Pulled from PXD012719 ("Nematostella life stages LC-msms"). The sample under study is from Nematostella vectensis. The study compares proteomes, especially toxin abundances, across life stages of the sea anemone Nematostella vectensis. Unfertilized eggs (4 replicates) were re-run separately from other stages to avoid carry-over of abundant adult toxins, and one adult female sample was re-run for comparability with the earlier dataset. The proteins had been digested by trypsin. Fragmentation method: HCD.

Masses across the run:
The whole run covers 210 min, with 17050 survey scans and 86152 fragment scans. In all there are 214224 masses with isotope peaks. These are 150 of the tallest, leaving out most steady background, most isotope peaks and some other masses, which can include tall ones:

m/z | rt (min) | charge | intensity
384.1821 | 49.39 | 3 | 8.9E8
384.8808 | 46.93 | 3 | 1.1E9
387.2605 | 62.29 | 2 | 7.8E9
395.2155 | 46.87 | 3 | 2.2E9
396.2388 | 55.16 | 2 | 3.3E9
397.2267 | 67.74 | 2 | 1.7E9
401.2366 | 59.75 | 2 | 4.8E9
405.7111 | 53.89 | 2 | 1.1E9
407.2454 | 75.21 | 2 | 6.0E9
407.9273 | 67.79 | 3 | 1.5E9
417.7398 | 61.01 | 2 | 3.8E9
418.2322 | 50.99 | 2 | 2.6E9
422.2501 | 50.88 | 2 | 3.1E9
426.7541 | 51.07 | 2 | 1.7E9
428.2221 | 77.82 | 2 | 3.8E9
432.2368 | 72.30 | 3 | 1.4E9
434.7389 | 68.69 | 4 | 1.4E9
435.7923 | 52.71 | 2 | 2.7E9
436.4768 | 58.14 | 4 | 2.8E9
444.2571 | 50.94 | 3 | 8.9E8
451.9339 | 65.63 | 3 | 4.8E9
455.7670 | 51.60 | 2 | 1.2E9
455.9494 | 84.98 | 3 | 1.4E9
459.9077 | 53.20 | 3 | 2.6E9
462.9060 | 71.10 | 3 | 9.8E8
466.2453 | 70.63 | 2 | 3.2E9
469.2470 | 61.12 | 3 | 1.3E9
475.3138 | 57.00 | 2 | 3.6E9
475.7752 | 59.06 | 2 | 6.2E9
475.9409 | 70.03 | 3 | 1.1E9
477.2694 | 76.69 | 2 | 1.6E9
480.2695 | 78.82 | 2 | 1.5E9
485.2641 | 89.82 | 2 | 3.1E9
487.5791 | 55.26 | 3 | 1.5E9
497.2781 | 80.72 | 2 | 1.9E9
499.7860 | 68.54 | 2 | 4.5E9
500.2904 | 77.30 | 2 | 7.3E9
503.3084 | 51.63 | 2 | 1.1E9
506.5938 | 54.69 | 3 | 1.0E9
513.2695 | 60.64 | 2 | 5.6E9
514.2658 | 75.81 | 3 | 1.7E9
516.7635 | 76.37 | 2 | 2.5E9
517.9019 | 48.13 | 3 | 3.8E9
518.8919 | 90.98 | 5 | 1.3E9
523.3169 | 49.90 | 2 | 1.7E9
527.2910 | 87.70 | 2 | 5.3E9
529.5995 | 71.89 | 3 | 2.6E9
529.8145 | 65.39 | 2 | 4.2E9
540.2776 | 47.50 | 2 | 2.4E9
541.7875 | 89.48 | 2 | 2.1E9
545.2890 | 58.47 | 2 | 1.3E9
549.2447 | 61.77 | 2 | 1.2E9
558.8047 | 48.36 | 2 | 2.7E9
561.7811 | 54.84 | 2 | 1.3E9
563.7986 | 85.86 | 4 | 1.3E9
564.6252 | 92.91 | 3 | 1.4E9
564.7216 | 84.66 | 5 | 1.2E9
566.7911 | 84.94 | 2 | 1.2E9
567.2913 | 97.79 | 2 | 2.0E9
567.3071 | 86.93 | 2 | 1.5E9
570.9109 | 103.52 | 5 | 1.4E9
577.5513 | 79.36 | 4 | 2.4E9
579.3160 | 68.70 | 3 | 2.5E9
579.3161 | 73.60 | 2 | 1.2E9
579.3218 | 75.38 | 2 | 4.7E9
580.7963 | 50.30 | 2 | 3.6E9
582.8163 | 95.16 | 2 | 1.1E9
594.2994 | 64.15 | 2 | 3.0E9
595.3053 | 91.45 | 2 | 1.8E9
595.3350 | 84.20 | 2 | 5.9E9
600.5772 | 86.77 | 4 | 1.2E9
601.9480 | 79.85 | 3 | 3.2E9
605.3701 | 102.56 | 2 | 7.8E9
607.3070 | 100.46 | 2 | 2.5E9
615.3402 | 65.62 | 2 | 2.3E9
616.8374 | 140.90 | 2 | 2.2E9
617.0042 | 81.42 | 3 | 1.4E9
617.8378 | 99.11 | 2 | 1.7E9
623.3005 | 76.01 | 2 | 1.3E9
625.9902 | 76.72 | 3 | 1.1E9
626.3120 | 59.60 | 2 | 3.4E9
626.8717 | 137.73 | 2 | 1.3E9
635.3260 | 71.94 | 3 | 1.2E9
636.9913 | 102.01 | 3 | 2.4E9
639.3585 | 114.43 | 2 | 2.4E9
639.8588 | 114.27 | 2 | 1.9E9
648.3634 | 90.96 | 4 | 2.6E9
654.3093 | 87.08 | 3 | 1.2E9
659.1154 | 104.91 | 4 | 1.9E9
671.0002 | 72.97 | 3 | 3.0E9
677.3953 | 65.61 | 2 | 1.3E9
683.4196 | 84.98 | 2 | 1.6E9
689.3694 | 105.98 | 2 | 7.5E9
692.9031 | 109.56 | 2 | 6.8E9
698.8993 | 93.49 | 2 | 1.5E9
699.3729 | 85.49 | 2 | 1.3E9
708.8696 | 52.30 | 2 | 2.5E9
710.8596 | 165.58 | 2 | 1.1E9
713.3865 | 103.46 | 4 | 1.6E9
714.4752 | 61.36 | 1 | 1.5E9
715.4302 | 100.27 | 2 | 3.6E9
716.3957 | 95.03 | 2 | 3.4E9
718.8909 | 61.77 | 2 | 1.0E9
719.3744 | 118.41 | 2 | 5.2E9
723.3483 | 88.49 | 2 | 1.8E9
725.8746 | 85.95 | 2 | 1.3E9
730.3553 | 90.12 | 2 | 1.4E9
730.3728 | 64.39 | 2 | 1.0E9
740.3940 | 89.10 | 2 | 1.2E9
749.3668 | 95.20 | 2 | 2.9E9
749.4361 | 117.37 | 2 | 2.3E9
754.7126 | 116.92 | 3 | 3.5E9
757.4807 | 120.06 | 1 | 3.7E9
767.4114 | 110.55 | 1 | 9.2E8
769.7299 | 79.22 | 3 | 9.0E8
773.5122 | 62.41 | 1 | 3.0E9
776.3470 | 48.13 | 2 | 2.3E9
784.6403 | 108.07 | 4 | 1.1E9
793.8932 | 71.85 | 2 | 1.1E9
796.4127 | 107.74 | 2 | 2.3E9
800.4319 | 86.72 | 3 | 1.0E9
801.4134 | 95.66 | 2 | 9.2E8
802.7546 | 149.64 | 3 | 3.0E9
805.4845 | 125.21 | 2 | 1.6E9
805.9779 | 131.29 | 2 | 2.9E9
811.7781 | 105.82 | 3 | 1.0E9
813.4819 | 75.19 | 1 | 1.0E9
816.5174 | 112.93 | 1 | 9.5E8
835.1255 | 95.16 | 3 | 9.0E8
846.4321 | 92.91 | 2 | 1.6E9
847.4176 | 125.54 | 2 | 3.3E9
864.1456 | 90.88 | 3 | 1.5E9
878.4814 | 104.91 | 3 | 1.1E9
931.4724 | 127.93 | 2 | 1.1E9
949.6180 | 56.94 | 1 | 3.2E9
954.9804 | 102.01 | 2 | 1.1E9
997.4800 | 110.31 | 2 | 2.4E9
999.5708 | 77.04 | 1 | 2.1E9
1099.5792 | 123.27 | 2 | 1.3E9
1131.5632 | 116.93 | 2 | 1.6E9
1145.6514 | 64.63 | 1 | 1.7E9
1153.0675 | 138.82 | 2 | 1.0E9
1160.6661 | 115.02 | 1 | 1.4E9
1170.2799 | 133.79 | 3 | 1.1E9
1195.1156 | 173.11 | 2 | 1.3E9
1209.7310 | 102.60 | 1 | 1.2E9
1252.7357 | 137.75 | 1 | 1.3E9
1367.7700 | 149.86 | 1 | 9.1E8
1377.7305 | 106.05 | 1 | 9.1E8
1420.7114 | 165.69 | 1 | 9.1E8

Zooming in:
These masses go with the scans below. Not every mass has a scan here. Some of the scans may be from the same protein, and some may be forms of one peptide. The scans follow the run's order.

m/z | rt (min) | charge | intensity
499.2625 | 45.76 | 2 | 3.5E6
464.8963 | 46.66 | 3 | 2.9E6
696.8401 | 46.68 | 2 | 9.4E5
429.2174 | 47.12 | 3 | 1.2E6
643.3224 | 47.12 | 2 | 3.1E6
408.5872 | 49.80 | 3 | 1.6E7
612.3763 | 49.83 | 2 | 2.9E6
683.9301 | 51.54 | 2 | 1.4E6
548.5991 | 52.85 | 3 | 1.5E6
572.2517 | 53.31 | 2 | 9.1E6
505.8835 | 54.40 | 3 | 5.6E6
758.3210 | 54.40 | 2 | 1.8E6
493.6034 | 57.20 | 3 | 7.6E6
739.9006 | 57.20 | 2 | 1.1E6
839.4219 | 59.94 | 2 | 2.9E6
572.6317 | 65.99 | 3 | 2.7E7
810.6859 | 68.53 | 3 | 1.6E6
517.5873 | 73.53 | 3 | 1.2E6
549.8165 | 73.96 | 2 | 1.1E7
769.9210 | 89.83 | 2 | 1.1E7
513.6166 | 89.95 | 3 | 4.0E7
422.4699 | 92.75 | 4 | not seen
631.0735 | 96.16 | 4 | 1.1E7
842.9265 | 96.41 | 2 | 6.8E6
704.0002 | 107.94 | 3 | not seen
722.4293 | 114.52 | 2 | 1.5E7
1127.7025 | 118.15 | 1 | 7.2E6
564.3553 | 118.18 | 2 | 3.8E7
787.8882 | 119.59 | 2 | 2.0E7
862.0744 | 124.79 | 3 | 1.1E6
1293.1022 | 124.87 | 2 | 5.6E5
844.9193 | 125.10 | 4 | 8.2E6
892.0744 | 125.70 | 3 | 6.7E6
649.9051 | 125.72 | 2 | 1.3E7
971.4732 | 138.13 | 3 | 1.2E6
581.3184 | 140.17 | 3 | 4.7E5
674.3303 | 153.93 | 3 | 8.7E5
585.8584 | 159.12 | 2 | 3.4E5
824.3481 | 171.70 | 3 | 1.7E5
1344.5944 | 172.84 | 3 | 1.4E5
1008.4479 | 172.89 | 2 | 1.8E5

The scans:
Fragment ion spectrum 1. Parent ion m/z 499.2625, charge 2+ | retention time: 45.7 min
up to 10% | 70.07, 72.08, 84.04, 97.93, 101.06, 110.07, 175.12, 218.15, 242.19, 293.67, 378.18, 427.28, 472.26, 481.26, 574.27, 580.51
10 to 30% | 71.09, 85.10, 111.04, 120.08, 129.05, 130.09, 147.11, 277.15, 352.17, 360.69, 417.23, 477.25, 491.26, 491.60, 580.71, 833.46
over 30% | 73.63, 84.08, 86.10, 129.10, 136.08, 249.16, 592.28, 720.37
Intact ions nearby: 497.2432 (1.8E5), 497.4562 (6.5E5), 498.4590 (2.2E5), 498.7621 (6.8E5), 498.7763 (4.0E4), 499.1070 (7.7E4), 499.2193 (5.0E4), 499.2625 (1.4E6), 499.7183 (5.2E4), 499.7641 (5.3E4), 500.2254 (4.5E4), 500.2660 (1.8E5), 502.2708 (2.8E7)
Peak annotations: y1 147.11, y2 218.15, y3 378.18, y4 477.25, y5 592.28, y6 720.37, y6^2+ 360.69, y7 833.46, y7^2+ 417.23, b2 277.15, y1-18 129.10, y1-17 130.09, y5-18 574.27, y6-17^2+ 352.17, a2 249.16, int LK 242.19, immonium V 72.08, immonium K-17 84.08, immonium L/I 86.10, immonium Y 136.08
ID: YLKDVC[Carbamidomethyl]AK at M+1 [0.99]
From: Large ribosomal subunit protein uL22 (NEMVEDRAFT_v1g162224, A7RSF0)

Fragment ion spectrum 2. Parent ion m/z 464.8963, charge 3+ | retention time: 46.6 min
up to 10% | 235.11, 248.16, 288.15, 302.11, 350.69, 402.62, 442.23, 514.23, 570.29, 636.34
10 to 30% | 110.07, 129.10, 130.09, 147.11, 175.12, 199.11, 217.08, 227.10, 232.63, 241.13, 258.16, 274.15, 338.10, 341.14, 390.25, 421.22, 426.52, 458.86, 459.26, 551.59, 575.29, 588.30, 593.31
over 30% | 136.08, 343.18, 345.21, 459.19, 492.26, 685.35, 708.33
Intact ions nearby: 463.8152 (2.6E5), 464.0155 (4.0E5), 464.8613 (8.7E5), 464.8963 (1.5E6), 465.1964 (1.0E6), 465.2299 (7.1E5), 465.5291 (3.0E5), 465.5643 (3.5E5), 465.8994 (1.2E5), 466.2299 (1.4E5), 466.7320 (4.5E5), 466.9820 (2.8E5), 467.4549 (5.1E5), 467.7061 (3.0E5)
Peak annotations: y1 147.11, y2 248.16, y3 345.21, y4 459.26, y5 588.30, y6 685.35, y6^2+ 343.18, b2 258.16, b3 421.22, b4 492.26, b5 593.31, b6 708.33, y1-18 129.10, y1-17 130.09, y4-17 442.23, y5-18 570.29, b2-17 241.13, b5-18 575.29, b5-18^2+ 288.15, int PT 199.11, int TD 217.08, int PE 227.10, int YA 235.11, int PEN 341.14, immonium Y 136.08
ID: TRYATDPENPTK [0.99]
From: Large ribosomal subunit protein uL22 (NEMVEDRAFT_v1g162224, A7RSF0)

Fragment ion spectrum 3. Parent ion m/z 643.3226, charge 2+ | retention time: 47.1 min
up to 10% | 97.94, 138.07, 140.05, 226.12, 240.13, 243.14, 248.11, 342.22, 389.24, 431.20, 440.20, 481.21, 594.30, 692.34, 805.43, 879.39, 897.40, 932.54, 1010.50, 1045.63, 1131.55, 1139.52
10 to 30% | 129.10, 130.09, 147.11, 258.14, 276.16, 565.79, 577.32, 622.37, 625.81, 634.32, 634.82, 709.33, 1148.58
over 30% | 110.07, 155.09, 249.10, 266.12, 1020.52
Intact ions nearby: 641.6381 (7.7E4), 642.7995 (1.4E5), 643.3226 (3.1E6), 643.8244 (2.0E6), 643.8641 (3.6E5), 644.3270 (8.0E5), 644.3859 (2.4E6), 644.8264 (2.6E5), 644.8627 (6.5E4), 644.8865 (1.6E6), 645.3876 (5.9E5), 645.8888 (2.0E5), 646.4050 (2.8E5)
Peak annotations: y1 147.11, y2 276.16, y3 389.24, y5 577.32, y6 692.34, y7 805.43, y9 1020.52, y10 1148.58, b2 266.12, b4 481.21, b5 594.30, b6 709.33, b8 897.40, b9 1010.50, b10 1139.52, y1-18 129.10, y1-17 130.09, y2-18 258.14, y10-17 1131.55, y10-18^2+ 565.79, b2-18 248.11, b2-17 249.10, b8-18 879.39, b8-18^2+ 440.20, parent-18^2+ 634.32, parent-17^2+ 634.82, immonium H 110.07
ID: HQSQIDSTLEK [0.99]
From: Receptor expression-enhancing protein (NEMVEDRAFT_v1g231023, A7SW66)

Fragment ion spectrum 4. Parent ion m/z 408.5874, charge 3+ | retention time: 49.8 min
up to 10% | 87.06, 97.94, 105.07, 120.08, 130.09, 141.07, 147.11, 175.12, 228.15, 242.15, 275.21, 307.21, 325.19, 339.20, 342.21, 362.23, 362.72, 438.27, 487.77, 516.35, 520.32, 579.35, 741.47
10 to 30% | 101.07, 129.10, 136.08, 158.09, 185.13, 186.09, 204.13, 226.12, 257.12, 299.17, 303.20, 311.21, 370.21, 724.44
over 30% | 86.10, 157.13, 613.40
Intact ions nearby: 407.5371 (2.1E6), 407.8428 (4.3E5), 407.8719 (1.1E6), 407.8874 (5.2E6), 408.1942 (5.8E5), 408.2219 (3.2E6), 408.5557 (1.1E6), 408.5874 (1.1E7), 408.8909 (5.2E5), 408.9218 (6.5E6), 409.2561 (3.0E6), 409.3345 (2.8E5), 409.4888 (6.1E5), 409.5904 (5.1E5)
Peak annotations: y1 147.11, y2 275.21, y5 516.35, y6 613.40, y6^2+ 307.21, y7 741.47, y10^2+ 520.32, b2 185.13, b3 299.17, b4 370.21, y1-18 129.10, y1-17 130.09, y7-17 724.44, y7-17^2+ 362.72, a2 157.13, a4 342.21, int AN-28 158.09, int AN 186.09, int QP 226.12, int IQ 242.15, int ANA 257.12, int IQP 339.20, immonium L/I 86.10, immonium N 87.06, immonium Q 101.07
ID: LANAIQPGAIKK [0.99]
From: Apple domain-containing protein (NEMVEDRAFT_v1g244226, A7SC13)

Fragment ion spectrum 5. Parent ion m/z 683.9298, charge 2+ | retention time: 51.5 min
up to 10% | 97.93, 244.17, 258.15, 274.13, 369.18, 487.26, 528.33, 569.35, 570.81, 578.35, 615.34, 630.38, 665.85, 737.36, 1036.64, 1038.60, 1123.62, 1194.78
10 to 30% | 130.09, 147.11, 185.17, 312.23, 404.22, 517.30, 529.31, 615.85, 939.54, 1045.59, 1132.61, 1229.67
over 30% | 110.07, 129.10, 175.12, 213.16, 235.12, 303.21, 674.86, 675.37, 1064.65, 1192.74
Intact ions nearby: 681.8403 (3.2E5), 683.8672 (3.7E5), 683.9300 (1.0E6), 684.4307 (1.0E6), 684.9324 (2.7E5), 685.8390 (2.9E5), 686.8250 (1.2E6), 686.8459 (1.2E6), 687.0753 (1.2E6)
Peak annotations: y1 175.12, y2 303.21, y4 529.31, b2 213.16, b3 312.23, b10 1064.65, b11 1192.74, y8-17 939.54, y9-17 1038.60, a2 185.17, int EK 258.15
ID: VLVVSIARPEKR [0.90]
From: Uncharacterized protein (NEMVEDRAFT_v1g175175, A7SWZ6)

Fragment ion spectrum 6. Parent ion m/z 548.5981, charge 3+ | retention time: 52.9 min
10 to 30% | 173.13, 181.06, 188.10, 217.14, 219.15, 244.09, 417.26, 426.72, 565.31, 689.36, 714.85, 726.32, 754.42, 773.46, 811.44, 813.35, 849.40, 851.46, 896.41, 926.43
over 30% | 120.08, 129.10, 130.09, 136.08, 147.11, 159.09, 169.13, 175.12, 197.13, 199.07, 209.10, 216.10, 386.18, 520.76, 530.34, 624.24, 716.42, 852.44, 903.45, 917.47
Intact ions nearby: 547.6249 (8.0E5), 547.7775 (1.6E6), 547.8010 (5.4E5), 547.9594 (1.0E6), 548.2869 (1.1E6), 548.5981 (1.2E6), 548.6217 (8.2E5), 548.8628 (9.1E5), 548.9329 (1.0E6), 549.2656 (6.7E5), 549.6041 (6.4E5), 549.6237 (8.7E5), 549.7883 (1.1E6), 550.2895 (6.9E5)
Peak annotations: y1 175.12, y6 689.36, y8 903.45, y9^2+ 520.76, y13^2+ 714.85, b2 216.10, b2-17 199.07, a2 188.10
ID: NTAMSVHDVNAEVTR [0.90]
From: DUF885 domain-containing protein (NEMVEDRAFT_v1g203154, A7RWF4)

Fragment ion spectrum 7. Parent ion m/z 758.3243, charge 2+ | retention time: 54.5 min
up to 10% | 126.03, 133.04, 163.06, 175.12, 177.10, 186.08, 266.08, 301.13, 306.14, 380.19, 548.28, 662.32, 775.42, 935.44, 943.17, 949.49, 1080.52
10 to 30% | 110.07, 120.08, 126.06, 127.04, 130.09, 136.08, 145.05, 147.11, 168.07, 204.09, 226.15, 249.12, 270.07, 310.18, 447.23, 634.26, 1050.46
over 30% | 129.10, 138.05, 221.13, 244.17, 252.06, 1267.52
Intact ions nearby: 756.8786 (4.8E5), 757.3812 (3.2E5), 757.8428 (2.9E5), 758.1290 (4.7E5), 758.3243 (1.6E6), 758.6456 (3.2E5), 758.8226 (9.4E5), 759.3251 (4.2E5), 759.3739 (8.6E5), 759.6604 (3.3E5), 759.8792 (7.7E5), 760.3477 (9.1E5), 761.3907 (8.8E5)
Peak annotations: y1 147.11, y2 310.18, y3 447.23, y4 548.28, y5 662.32, y6 775.42, y7 935.44, y8 1050.46, y10 1267.52, y10^2+ 634.26, b2 249.12, b3 306.14, y1-18 129.10, y1-17 130.09, a2 221.13, int HY 301.13, immonium H 110.07, immonium F 120.08, immonium C(cam) 133.04, immonium Y 136.08
ID: TFGC[Carbamidomethyl]DC[Carbamidomethyl]LNTHYK [0.99]
From: Neurexin-4 (NEMVEDRAFT_v1g240263, A7RRW5)

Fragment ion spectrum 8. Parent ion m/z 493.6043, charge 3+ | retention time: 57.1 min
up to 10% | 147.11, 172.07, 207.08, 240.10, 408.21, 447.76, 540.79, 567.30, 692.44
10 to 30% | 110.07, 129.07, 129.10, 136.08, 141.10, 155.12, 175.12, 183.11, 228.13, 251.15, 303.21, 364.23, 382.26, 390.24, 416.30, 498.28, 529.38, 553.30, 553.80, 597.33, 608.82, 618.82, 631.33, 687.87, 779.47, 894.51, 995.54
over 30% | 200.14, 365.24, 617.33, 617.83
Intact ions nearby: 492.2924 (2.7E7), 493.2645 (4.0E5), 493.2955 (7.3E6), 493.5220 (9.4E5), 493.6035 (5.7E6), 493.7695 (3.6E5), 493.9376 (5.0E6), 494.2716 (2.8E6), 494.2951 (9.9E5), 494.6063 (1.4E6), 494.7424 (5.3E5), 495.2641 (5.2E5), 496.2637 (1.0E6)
Peak annotations: y1 175.12, y2 303.21, y3 416.30, y4 529.38, y5 692.44, y6 779.47, y6^2+ 390.24, y7 894.51, y7^2+ 447.76, y8 995.54, y8^2+ 498.28, b2 228.13, y9-18^2+ 553.30, y9-17^2+ 553.80, y10-18^2+ 617.33, y10-17^2+ 617.83, a2 200.14, immonium Y 136.08
ID: NIQQTDSYLLKR [0.99]
From: Sodium/potassium-transporting ATPase subunit beta (NEMVEDRAFT_v1g237547, A7SVE8)

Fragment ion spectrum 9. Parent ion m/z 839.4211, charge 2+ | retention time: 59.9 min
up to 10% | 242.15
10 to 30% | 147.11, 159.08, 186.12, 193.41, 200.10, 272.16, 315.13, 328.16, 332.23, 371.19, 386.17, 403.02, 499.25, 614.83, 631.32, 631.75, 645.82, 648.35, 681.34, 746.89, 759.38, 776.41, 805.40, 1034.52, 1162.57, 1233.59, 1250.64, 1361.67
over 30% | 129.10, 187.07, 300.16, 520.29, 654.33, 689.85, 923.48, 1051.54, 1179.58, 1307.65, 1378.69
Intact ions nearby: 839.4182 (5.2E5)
Peak annotations: y1 147.11, y3 332.23, y5 520.29, y6 648.35, y7 776.41, y8 923.48, y9 1051.54, y10 1179.58, y11 1250.64, y12 1307.65, y12^2+ 654.33, y13 1378.69, y13^2+ 689.85, b2 187.07, b3 300.16, b4 371.19, b6 499.25, y1-18 129.10, y6-17 631.32, y7-17 759.38, y9-17 1034.52, y10-17 1162.57, y11-17 1233.59, y12-17^2+ 645.82, y13-17 1361.67, y13-17^2+ 681.34, a2 159.08, a3 272.16, int GK 186.12, int AQ 200.10, int IAG 242.15, int AQQ 328.16
ID: DAIAGAQQFQQGMGKK [0.99]
From: Uncharacterized protein (NEMVEDRAFT_v1g175175, A7SWZ6)

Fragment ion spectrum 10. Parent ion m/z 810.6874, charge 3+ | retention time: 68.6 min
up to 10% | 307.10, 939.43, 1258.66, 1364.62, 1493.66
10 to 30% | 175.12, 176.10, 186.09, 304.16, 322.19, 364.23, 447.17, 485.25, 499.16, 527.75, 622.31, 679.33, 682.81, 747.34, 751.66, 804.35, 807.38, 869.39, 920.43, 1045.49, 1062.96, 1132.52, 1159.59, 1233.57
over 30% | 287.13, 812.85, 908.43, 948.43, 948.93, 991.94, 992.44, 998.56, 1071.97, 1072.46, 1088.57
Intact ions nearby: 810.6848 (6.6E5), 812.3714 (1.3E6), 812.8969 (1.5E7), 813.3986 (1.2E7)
Peak annotations: y1 175.12, y2 322.19, y3 485.25, y4 622.31, y5 679.33, y6 807.38, y7 908.43, y8 1045.49, y9 1132.52, y10 1233.57, y11 1364.62, y11^2+ 682.81, y12 1493.66, y12^2+ 747.34, y13^2+ 812.85, y14^2+ 869.39, y16^2+ 948.43, y17^2+ 991.94, y18^2+ 1071.97, b3 287.13, b4 447.17, y16-18^2+ 939.43, y18-18^2+ 1062.96, parent-18^3+ 804.35, int GQ 186.09, y16^2+ iso1 948.93, y17^2+ iso1 992.44
ID: TGQC[Carbamidomethyl]SGTIMEMTSHTQGHYFR at M+1 [0.99]
From: Neurexin-4 (NEMVEDRAFT_v1g240263, A7RRW5)

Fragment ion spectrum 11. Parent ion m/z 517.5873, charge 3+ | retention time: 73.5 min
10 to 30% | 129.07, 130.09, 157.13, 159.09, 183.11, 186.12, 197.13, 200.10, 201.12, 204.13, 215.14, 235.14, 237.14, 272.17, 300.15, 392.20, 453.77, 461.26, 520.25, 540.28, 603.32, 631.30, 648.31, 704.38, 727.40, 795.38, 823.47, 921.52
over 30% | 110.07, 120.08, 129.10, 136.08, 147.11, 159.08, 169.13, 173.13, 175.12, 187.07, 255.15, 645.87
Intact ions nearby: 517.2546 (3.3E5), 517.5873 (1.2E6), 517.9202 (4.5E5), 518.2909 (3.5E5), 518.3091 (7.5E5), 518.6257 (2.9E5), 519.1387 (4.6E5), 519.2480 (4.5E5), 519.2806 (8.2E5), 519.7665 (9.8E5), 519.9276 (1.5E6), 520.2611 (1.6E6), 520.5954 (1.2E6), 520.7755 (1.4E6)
Peak annotations: y1 147.11, y2 204.13, y4 392.20, y5 520.25, y6 648.31, y7 795.38, b2 187.07, b3 300.15, y1-18 129.10, y1-17 130.09, y2-18 186.12, a2 159.08, int AGA 200.10, immonium F 120.08
ID: DAIAGAQQFQQGMGK at M+1 [0.99]
From: Uncharacterized protein (NEMVEDRAFT_v1g175175, A7SWZ6)

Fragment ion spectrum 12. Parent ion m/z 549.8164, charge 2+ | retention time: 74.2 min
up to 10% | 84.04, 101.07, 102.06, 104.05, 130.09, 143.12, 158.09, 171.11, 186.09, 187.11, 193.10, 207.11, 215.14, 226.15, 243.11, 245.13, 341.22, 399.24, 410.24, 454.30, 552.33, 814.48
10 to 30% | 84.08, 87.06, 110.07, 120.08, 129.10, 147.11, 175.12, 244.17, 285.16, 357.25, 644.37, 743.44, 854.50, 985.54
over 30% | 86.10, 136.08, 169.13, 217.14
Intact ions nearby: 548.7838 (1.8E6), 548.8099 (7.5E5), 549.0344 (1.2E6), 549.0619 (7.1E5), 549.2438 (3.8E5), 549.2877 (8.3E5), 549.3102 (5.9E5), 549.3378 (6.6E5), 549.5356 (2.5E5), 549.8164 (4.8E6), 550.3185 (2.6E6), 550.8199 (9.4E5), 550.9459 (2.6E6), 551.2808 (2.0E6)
Peak annotations: y1 147.11, y3 357.25, y7^2+ 399.24, y8 854.50, y9 985.54, b2 245.13, y1-18 129.10, y1-17 130.09, a2 217.14, immonium E-18 84.04, immonium K-17 84.08, immonium L/I 86.10, immonium E 102.06, immonium M 104.05
ID: IMGPTIEPIK [0.98]
From: Neurexin-4 (NEMVEDRAFT_v1g240263, A7RRW5)

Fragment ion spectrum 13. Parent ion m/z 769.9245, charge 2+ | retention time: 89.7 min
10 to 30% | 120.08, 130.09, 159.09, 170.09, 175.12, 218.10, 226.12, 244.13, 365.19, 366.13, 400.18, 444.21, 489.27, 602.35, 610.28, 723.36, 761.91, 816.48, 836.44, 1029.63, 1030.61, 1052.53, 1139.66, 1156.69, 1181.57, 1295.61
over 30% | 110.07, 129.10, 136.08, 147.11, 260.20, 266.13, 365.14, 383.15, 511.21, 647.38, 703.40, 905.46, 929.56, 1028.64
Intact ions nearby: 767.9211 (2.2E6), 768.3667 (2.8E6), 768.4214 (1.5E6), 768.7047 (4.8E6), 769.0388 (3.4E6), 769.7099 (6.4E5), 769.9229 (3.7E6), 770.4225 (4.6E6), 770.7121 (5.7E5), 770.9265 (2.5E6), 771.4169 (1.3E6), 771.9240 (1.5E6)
Peak annotations: y1 147.11, y2 260.20, y4 489.27, y5 602.35, y6 703.40, y7 816.48, y8 929.56, y9 1028.64, y10 1156.69, y11^2+ 647.38, b3 383.15, b4 511.21, b5 610.28, b6 723.36, b7 836.44, y1-18 129.10, y1-17 130.09, y10-17 1139.66, b3-18 365.14, b3-17 366.13, a2 218.10, int HQ 266.13, int HQV 365.19, int TLND 444.21, immonium H 110.07
ID: NMHQVLITLNDLK [0.99]
From: Apple domain-containing protein (NEMVEDRAFT_v1g244226, A7SC13)

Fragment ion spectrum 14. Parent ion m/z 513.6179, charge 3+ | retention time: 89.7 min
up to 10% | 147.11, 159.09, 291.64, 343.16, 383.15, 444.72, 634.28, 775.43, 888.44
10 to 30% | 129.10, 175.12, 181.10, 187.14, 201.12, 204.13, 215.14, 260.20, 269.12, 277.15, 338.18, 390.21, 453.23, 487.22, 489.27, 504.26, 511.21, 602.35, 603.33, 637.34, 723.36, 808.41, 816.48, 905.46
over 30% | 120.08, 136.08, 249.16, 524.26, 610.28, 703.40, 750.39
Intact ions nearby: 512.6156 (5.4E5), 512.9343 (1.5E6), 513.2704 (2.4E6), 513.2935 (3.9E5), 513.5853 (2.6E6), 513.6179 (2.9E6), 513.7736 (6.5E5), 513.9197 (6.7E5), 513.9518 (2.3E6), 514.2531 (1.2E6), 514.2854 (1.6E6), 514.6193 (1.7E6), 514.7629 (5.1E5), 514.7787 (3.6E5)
The same neutral mass as scan 13, in a different charge state and at about the same time. Recurring here: that scan's b5, b6, y1, y2, y4, y5, y6 and y7.
Peak annotations: y1 147.11, y2 260.20, y4 489.27, y5 602.35, y6 703.40, y7 816.48, b3 383.15, b4 511.21, b5 610.28, b6 723.36, y1-18 129.10, int LND 343.16
ID: NMHQVLITLNDLK [0.99]
From: Apple domain-containing protein (NEMVEDRAFT_v1g244226, A7SC13)

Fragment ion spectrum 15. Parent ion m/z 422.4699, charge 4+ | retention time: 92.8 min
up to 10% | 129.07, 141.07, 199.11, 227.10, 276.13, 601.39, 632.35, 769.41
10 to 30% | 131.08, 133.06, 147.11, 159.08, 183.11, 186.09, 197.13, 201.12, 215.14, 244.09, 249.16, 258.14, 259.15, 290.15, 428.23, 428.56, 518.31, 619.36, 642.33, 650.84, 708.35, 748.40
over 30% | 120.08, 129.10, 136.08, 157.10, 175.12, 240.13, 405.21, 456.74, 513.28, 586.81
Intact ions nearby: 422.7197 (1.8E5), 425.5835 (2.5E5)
Peak annotations: y1 175.12, y2 290.15, y7^2+ 456.74, y8^2+ 513.28, y9^2+ 586.81, y10^2+ 650.84, y11^2+ 708.35, b2 159.08, y10-17^2+ 642.33, b2-18 141.07, a2 131.08, immonium F 120.08
ID: GTLDQFISHLREDR [0.99]
From: DUF885 domain-containing protein (NEMVEDRAFT_v1g203154, A7RWF4)

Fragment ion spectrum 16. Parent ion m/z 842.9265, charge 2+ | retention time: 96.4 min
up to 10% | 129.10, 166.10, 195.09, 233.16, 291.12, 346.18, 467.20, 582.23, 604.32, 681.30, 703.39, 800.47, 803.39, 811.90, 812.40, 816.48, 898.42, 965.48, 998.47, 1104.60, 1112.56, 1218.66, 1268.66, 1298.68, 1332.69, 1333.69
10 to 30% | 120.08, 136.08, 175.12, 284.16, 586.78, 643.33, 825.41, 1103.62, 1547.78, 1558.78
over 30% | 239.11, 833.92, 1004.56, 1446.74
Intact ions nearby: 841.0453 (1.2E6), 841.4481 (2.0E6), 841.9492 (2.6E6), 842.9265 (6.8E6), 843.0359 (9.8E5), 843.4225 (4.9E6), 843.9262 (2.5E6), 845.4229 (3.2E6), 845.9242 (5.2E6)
Peak annotations: y1 175.12, y5 604.32, y6 703.39, y7 816.48, y9 1004.56, y10 1103.62, y12 1332.69, y13 1446.74, y14 1547.78, b2 239.11, b4 467.20, b5 582.23, b6 681.30, parent-18^2+ 833.92, y12 iso1 1333.69
ID: HTNNDVSTLVNMLAR [0.99]
From: Vacuolar protein sorting-associated protein 45 (NEMVEDRAFT_v1g229729, A7S9U5)

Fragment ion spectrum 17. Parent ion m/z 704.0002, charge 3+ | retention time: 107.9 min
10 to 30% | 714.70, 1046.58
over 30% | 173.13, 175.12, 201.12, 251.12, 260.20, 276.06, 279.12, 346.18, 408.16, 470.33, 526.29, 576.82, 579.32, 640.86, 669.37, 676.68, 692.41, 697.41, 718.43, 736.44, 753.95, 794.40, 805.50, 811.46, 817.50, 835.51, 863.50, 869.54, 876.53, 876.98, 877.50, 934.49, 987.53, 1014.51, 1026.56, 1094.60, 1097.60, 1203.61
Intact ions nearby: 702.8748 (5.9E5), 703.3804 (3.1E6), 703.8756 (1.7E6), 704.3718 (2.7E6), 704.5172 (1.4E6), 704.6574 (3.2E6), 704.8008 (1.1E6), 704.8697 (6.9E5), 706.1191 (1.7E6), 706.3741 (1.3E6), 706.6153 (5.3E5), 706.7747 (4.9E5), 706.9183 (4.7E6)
Peak annotations: y1 175.12, y5 669.37
ID: YREGSLDGEYGDVSLFFR [0.60]
From: Neurexin-4 (NEMVEDRAFT_v1g240263, A7RRW5), if the peptide is right
Probable co-eluting peptide: LAQSMAILAYVAR (2+, m/z 703.89): y5 579.32, y6 692.41, y8 876.53, y10 1094.60

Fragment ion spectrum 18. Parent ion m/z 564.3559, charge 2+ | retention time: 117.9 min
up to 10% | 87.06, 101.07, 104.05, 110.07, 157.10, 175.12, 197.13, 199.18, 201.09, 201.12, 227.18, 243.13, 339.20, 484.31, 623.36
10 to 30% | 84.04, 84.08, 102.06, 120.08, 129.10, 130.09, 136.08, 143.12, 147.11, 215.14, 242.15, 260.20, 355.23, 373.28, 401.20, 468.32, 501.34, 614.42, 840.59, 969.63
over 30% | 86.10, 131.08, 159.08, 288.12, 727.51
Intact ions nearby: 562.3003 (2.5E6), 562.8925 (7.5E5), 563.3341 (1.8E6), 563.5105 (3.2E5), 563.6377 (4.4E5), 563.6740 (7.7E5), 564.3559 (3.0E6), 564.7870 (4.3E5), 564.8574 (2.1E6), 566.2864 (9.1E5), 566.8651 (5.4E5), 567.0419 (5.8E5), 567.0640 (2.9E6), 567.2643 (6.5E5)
Peak annotations: y1 147.11, y2 260.20, y3 373.28, y4 501.34, y5 614.42, y6 727.51, y7 840.59, y8 969.63, b2 159.08, b3 288.12, b4 401.20, y1-18 129.10, y1-17 130.09, y4-17 484.31, a2 131.08, int IL-28 199.18, int AE 201.09, int EI-28 215.14, int IL 227.18, int LQ 242.15, int EI 243.13, int LLQ 355.23, int ILLQ 468.32, immonium E-18 84.04, immonium K-17 84.08, immonium L/I 86.10, immonium Q 101.07, immonium E 102.06
ID: SAEILLQLLK [0.99]
From: Large ribosomal subunit protein uL22 (NEMVEDRAFT_v1g162224, A7RSF0)

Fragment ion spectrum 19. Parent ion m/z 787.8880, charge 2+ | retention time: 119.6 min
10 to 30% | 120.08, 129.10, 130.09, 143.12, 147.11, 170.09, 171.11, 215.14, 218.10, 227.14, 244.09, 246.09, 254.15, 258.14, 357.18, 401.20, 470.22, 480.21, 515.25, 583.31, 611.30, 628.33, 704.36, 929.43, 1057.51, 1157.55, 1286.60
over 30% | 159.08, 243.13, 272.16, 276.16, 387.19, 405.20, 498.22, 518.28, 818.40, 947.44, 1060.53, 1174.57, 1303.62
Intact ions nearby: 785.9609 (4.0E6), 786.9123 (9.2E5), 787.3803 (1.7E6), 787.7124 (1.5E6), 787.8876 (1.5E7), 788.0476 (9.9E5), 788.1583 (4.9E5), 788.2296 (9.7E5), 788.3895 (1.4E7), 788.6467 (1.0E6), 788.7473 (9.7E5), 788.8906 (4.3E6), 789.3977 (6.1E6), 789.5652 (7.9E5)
Peak annotations: y1 147.11, y2 276.16, y3 405.20, y4 518.28, y5 704.36, y6 818.40, y7 947.44, y8 1060.53, y9 1174.57, y10 1303.62, b2 159.08, b3 272.16, b4 401.20, b5 515.25, b6 628.33, y1-18 129.10, y1-17 130.09, y2-18 258.14, y3-18 387.19, y7-18 929.43, y9-17 1157.55, b3-18 254.15, b5-17 498.22, b6-17 611.30, int GL-28 143.12, int GL 171.11, int LE-28 215.14, int LE 243.13, int EN 244.09, int LEN 357.18
ID: TGLENLENWLEEK [0.99]
From: Receptor expression-enhancing protein (NEMVEDRAFT_v1g231023, A7SW66)

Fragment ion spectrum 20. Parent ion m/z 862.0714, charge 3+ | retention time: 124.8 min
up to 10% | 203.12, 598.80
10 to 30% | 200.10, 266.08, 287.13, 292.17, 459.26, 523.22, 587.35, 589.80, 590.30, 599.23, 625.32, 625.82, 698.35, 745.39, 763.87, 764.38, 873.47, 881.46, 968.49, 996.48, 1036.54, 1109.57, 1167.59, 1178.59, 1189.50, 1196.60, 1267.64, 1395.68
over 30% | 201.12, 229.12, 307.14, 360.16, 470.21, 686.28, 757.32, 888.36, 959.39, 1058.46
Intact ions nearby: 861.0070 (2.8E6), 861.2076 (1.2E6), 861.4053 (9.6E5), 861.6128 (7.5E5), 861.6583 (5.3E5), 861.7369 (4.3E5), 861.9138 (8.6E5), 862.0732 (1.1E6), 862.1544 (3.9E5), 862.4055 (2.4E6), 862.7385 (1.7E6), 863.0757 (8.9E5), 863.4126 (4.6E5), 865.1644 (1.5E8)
Peak annotations: y2 307.14, y3 470.21, y5 686.28, y6 757.32, y7 888.36, y8 959.39, y9 1058.46, y10 1189.50, b2 229.12, b3 360.16, b4 523.22, b8 996.48, b9 1109.57, b10 1196.60, b10^2+ 598.80, b11 1267.64, b12 1395.68, b12^2+ 698.35, b13^2+ 763.87, b10-18 1178.59, b10-18^2+ 589.80, b11-18^2+ 625.32, a2 201.12, a8 968.49, int AQ 200.10, int SAQ 287.13, int YK 292.17, int PTFL 459.26, b10-18^2+ iso1 590.30, b13^2+ iso1 764.38
ID: DIMYKPTFLSAQMVAMASEYC[Carbamidomethyl]K [0.99]
From: Neurexin-4 (NEMVEDRAFT_v1g240263, A7RRW5)

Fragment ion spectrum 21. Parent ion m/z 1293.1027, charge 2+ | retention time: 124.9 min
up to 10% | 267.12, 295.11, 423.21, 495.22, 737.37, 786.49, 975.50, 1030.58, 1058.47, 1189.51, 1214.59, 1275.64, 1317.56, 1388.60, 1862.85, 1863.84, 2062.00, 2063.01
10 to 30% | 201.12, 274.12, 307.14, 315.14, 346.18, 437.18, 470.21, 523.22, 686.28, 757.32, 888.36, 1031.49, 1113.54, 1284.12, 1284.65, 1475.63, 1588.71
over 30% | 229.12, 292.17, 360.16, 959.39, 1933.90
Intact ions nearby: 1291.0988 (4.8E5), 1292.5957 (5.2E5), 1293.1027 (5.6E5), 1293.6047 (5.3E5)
Peak annotations: y2 307.14, y3 470.21, y5 686.28, y6 757.32, y7 888.36, y8 959.39, y9 1058.47, y10 1189.51, y11 1317.56, y12 1388.60, y13 1475.63, y14 1588.71, y17 1933.90, y18^2+ 1031.49, b2 229.12, b3 360.16, b4 523.22, a2 201.12, int MY-28 267.12, int AMA 274.12, int YK 292.17, int MY 295.11, int PTF 346.18, int MYK 423.21
ID: DIMYKPTFLSAQMVAMASEYC[Carbamidomethyl]K at M+1 [0.99]
From: Neurexin-4 (NEMVEDRAFT_v1g240263, A7RRW5)

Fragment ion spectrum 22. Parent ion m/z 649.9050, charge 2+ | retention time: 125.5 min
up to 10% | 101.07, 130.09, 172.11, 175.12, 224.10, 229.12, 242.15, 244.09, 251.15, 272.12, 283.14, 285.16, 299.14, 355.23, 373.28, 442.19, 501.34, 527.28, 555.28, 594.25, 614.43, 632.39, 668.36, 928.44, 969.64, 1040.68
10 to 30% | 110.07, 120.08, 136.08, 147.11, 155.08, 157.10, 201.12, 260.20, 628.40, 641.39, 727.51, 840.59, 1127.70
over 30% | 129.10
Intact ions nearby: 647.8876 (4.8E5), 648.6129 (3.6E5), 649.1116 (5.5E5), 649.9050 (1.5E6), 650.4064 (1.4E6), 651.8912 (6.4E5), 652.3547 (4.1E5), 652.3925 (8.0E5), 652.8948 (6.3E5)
Against scan 18, the neutral mass is about 171.10 Da heavier. Recurring here: that scan's y1, y2, y3, y4, y5, y6, y7 and y8.
Peak annotations: y1 147.11, y2 260.20, y3 373.28, y4 501.34, y5 614.43, y6 727.51, y7 840.59, y8 969.64, y9 1040.68, y10 1127.70, b1 172.11, y1-18 129.10, y1-17 130.09, b4-17 442.19, b5-17 555.28, b6-17 668.36, parent-17^2+ 641.39, int LLQ 355.23, immonium Q 101.07
ID: [Carbamyl]-KSAEILLQLLK [0.90]
From: Large ribosomal subunit protein uL22 (NEMVEDRAFT_v1g162224, A7RSF0)

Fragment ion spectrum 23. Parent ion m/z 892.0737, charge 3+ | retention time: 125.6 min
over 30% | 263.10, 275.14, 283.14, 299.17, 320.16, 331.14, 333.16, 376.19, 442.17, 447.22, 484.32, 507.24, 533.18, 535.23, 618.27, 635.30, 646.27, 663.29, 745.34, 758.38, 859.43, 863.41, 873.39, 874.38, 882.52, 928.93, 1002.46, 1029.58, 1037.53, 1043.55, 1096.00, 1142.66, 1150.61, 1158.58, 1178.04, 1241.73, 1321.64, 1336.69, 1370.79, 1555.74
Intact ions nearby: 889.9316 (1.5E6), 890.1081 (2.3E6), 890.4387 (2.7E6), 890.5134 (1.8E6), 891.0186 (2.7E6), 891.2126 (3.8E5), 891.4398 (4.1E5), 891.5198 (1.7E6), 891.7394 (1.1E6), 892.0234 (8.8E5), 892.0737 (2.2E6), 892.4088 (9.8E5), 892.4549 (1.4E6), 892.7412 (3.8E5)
Peak annotations: y5 758.38, y6 859.43, y8 1043.55, y9 1158.58, y10 1321.64, y12 1555.74, y15^2+ 928.93, y16^2+ 1002.46, y19^2+ 1178.04, b3 320.16
ID: TAFYSTFN[Deamidated]ADSFYDALTYEYRK [0.80]
From: Uncharacterized protein (NEMVEDRAFT_v1g175175, A7SWZ6), if the peptide is right

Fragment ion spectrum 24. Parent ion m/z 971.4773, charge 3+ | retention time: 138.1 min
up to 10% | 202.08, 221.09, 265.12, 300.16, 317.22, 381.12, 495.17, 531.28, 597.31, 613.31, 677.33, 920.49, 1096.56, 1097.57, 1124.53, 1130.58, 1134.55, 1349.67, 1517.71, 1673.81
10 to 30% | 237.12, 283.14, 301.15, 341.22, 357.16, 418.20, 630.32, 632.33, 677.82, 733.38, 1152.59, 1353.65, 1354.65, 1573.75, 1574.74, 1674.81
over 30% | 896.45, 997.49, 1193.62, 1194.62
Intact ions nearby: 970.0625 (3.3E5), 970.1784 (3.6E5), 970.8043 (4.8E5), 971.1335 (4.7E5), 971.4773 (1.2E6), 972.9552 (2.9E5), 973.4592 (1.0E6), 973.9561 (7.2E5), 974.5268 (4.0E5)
Peak annotations: y3 317.22, y16^2+ 920.49, y20^2+ 1152.59, b2 265.12, b4 495.17, a2 237.12
ID: TYDDIGEMFAEQPRQDFLPLIDGLK at M+1 [0.60]
From: Sorting nexin (NEMVEDRAFT_v1g176880, A7REN9), if the peptide is right

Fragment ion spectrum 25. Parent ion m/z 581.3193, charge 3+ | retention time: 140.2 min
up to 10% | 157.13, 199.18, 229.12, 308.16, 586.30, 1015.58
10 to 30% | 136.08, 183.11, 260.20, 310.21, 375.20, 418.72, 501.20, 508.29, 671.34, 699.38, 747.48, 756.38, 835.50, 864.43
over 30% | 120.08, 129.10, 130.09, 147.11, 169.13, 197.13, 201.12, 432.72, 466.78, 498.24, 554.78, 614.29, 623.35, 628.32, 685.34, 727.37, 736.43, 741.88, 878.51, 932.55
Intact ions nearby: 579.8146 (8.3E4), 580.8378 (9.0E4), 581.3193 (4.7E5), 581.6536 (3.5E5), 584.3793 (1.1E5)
Peak annotations: y1 147.11, y2 260.20, y6 747.48, y7 878.51, y8 1015.58, y8^2+ 508.29, b4 501.20, b5 614.29, b6 727.37, b7 864.43, b7^2+ 432.72, b8^2+ 498.24, b9^2+ 554.78, b10^2+ 628.32, b11^2+ 685.34, b12^2+ 741.88, y1-18 129.10, y1-17 130.09, a5 586.30, a6 699.38, int LFN 375.20, immonium F 120.08
ID: DRDNLLHMLFNLIK [0.99]
From: LisH domain-containing protein (NEMVEDRAFT_v1g128004, A7SQW5)

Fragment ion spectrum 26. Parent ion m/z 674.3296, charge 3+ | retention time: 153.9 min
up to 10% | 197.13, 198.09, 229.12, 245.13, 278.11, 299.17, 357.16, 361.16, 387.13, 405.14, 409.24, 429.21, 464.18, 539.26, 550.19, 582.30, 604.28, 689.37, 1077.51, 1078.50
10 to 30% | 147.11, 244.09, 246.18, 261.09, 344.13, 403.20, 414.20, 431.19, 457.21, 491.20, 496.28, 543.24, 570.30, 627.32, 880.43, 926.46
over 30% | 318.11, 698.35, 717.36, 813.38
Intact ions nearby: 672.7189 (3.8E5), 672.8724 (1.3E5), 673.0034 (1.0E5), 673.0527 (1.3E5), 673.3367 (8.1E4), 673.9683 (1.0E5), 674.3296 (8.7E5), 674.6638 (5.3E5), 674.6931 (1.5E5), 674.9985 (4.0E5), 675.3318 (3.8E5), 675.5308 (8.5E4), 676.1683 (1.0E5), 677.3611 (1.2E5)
Peak annotations: no ion series assigned
ID: unknown

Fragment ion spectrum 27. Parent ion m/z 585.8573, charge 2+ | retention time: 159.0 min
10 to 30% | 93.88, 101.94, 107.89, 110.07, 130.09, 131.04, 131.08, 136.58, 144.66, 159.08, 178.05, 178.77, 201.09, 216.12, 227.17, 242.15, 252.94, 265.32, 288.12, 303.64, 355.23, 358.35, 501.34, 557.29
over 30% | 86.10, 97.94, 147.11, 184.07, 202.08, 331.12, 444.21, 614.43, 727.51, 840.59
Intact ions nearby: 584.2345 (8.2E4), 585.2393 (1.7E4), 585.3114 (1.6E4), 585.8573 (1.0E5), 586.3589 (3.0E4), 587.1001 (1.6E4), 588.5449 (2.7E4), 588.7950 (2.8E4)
Against scan 18, this peptide measures about 43.00 Da heavier. Shared peaks include that scan's y1, y4, y5, y6 and y7. Moved by the same mass: scan 18's b2 to 202.08, b3 to 331.12, b4 to 444.21.
Peak annotations: y1 147.11, y4 501.34, y5 614.43, y6 727.51, y7 840.59, b1 131.04, b2 202.08, b3 331.12, b4 444.21, b5 557.29, y1-17 130.09, b2-18 184.07, int AE 201.09, int IL 227.17, int LQ 242.15, int LLQ 355.23, immonium L/I 86.10
ID: [Carbamyl]-SAEILLQLLK [0.90]
From: Large ribosomal subunit protein uL22 (NEMVEDRAFT_v1g162224, A7RSF0)

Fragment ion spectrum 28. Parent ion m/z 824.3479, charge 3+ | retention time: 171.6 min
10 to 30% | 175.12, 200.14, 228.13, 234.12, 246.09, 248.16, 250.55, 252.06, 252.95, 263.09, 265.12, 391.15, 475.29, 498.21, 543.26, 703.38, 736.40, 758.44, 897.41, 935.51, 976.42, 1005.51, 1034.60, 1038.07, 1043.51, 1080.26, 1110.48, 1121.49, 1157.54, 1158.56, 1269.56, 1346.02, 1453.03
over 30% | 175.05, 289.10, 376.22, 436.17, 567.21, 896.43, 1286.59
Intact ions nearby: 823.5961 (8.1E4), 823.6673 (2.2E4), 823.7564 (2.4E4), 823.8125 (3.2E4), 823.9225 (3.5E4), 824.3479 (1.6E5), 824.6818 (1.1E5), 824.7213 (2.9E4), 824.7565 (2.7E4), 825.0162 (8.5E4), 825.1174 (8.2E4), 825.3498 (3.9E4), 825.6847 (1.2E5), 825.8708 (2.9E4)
Peak annotations: y2 248.16, y3 376.22, y4 475.29, y6 736.40, y7 896.43, y8 1043.51, y9 1157.54, y10 1286.59, b1 175.05, b2 289.10, b3 436.17, b4 567.21, y10-17 1269.56, int NI-28 200.14, int NI 228.13, int MM 263.09
ID: [Carbamyl]-MNFMMMENIENFC[Carbamidomethyl]NFVQTK [0.90]
From: Apple domain-containing protein (NEMVEDRAFT_v1g244226, A7SC13)

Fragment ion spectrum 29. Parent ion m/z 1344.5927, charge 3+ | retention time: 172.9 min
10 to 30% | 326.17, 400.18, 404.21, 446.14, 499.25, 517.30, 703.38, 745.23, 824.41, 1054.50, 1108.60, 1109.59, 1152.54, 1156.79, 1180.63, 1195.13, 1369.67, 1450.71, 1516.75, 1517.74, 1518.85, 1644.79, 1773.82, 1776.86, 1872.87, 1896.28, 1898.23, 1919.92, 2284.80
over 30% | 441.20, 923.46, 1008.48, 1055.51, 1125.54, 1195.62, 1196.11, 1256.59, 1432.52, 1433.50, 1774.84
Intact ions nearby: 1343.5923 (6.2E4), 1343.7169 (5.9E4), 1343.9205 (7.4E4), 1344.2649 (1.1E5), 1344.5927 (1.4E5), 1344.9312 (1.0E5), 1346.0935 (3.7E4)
Peak annotations: y3 404.21, y4 517.30, y5 703.38, y7 923.46, y8 1054.50, y9 1125.54, y10 1256.59, y11 1369.67, y12 1516.75, y14 1644.79, y15 1773.82, y16 1872.87, b12 1432.52, int PEV 326.17, int DVGQ 400.18, int PEVD 441.20, y8 iso1 1055.51, y12 iso1 1517.74
ID: C[Carbamidomethyl]DIIHDC[Carbamidomethyl]GESMNPEVDVGQVEGAFIMAMGYWLQEK at M+3 [0.65]; or C[Carbamidomethyl]DIIHDC[Carbamidomethyl]GESMN[Deamidated]PEVDVGQVEGAFIMAMGYWLQEK at M+2 [0.20]
The extra dalton could be deamidation or an isotope peak.
From: Aldehyde oxidase/xanthine dehydrogenase second molybdopterin binding domain-containing protein (NEMVEDRAFT_v1g72086, A7SYC2)

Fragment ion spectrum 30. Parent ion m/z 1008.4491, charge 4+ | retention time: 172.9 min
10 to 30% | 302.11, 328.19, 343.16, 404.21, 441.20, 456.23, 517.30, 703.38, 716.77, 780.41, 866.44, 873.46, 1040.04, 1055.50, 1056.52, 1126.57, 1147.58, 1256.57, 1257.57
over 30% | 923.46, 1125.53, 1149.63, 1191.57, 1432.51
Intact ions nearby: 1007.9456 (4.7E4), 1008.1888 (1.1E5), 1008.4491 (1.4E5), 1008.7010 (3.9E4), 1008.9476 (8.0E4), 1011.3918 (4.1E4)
Peak annotations: y3 404.21, y4 517.30, y5 703.38, y6 866.44, y7 923.46, y9 1125.53, y10 1256.57, b12 1432.51, b12^2+ 716.77, y10 iso1 1257.57
ID: C[Carbamidomethyl]DIIHDC[Carbamidomethyl]GESMNPEVDVGQVEGAFIMAMGYWLQEK at M+2 [0.60]
From: Aldehyde oxidase/xanthine dehydrogenase second molybdopterin binding domain-containing protein (NEMVEDRAFT_v1g72086, A7SYC2), if the peptide is right

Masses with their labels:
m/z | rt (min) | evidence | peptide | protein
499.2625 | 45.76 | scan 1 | YLKDVC[Carbamidomethyl]AK at M+1 | Large ribosomal subunit protein uL22 (A7RSF0)
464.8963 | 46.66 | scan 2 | TRYATDPENPTK | Large ribosomal subunit protein uL22 (A7RSF0)
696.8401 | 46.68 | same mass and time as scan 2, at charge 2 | TRYATDPENPTK | Large ribosomal subunit protein uL22 (A7RSF0)
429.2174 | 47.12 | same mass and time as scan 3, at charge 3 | HQSQIDSTLEK | Receptor expression-enhancing protein (A7SW66)
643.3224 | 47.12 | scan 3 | HQSQIDSTLEK | Receptor expression-enhancing protein (A7SW66)
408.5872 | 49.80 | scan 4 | LANAIQPGAIKK | Apple domain-containing protein (A7SC13)
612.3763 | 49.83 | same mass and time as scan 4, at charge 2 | LANAIQPGAIKK | Apple domain-containing protein (A7SC13)
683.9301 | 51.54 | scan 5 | VLVVSIARPEKR | Uncharacterized protein (A7SWZ6)
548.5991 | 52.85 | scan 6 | NTAMSVHDVNAEVTR | DUF885 domain-containing protein (A7RWF4)
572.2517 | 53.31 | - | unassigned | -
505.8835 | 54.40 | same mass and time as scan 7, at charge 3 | TFGC[Carbamidomethyl]DC[Carbamidomethyl]LNTHYK | Neurexin-4 (A7RRW5)
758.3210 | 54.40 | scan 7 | TFGC[Carbamidomethyl]DC[Carbamidomethyl]LNTHYK | Neurexin-4 (A7RRW5)
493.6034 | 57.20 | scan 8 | NIQQTDSYLLKR | Sodium/potassium-transporting ATPase subunit beta (A7SVE8)
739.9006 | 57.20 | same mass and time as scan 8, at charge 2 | NIQQTDSYLLKR | Sodium/potassium-transporting ATPase subunit beta (A7SVE8)
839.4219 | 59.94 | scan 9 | DAIAGAQQFQQGMGKK | Uncharacterized protein (A7SWZ6)
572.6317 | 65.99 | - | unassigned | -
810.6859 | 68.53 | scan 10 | TGQC[Carbamidomethyl]SGTIMEMTSHTQGHYFR at M+1 | Neurexin-4 (A7RRW5)
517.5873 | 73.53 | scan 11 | DAIAGAQQFQQGMGK at M+1 | Uncharacterized protein (A7SWZ6)
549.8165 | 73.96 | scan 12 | IMGPTIEPIK | Neurexin-4 (A7RRW5)
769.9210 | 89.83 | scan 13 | NMHQVLITLNDLK | Apple domain-containing protein (A7SC13)
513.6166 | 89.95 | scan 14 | NMHQVLITLNDLK | Apple domain-containing protein (A7SC13)
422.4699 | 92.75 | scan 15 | GTLDQFISHLREDR | DUF885 domain-containing protein (A7RWF4)
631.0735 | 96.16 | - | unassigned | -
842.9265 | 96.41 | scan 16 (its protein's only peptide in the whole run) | HTNNDVSTLVNMLAR | Vacuolar protein sorting-associated protein 45 (A7S9U5) (rests on one peptide)
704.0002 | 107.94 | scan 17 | YREGSLDGEYGDVSLFFR (uncertain) | Neurexin-4 (A7RRW5), if the peptide is right
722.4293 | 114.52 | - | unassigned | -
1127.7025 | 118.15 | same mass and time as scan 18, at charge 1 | SAEILLQLLK | Large ribosomal subunit protein uL22 (A7RSF0)
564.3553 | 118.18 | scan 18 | SAEILLQLLK | Large ribosomal subunit protein uL22 (A7RSF0)
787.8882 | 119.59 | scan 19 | TGLENLENWLEEK | Receptor expression-enhancing protein (A7SW66)
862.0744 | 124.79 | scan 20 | DIMYKPTFLSAQMVAMASEYC[Carbamidomethyl]K | Neurexin-4 (A7RRW5)
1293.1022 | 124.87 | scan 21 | DIMYKPTFLSAQMVAMASEYC[Carbamidomethyl]K at M+1 | Neurexin-4 (A7RRW5)
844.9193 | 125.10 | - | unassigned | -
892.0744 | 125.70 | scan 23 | TAFYSTFN[Deamidated]ADSFYDALTYEYRK (uncertain) | Uncharacterized protein (A7SWZ6), if the peptide is right
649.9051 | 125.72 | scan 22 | [Carbamyl]-KSAEILLQLLK | Large ribosomal subunit protein uL22 (A7RSF0)
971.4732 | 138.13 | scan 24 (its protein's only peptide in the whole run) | TYDDIGEMFAEQPRQDFLPLIDGLK at M+1 (uncertain) | Sorting nexin (A7REN9), if the peptide is right (rests on one peptide)
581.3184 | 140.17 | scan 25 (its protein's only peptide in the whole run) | DRDNLLHMLFNLIK | LisH domain-containing protein (A7SQW5) (rests on one peptide)
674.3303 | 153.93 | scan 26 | unassigned | -
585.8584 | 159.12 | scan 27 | [Carbamyl]-SAEILLQLLK | Large ribosomal subunit protein uL22 (A7RSF0)
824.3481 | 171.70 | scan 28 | [Carbamyl]-MNFMMMENIENFC[Carbamidomethyl]NFVQTK | Apple domain-containing protein (A7SC13)
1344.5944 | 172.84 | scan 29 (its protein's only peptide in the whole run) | C[Carbamidomethyl]DIIHDC[Carbamidomethyl]GESMNPEVDVGQVEGAFIMAMGYWLQEK at M+3 (uncertain) | Aldehyde oxidase/xanthine dehydrogenase second molybdopterin binding domain-containing protein (A7SYC2) (rests on one peptide)
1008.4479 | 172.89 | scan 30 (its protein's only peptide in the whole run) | C[Carbamidomethyl]DIIHDC[Carbamidomethyl]GESMNPEVDVGQVEGAFIMAMGYWLQEK at M+2 (uncertain) | Aldehyde oxidase/xanthine dehydrogenase second molybdopterin binding domain-containing protein (A7SYC2), if the peptide is right (rests on one peptide)

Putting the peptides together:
- Scans 1, 2, 18, 22 and 27: 4 peptides of Large ribosomal subunit protein uL22 (NEMVEDRAFT_v1g162224, A7RSF0). These scans cover residues 2-13, 47-54 and 88-98 of its 185 residues.
- Scans 3 and 19: 2 peptides of Receptor expression-enhancing protein (NEMVEDRAFT_v1g231023, A7SW66). These scans cover residues 10-22 and 154-164 of its 188 residues.
- Scans 4, 13, 14 and 28: 3 peptides of Apple domain-containing protein (NEMVEDRAFT_v1g244226, A7SC13). These scans cover residues 650-661, 667-685 and 703-715 of its 721 residues.
- Scans 5, 9 and 11: 3 peptides of Uncharacterized protein (NEMVEDRAFT_v1g175175, A7SWZ6). These scans cover residues 38-49 and 270-285 of its 291 residues. Scan 23 may belong here too.
- Scans 6 and 15: 2 peptides of DUF885 domain-containing protein (NEMVEDRAFT_v1g203154, A7RWF4). These scans cover residues 280-293 and 580-594 of its 659 residues.
- Scans 7, 10, 12, 20 and 21: 4 peptides of Neurexin-4 (NEMVEDRAFT_v1g240263, A7RRW5). These scans cover residues 428-439, 530-551, 915-935 and 1038-1047 of its 1177 residues. Scan 17 may belong here too.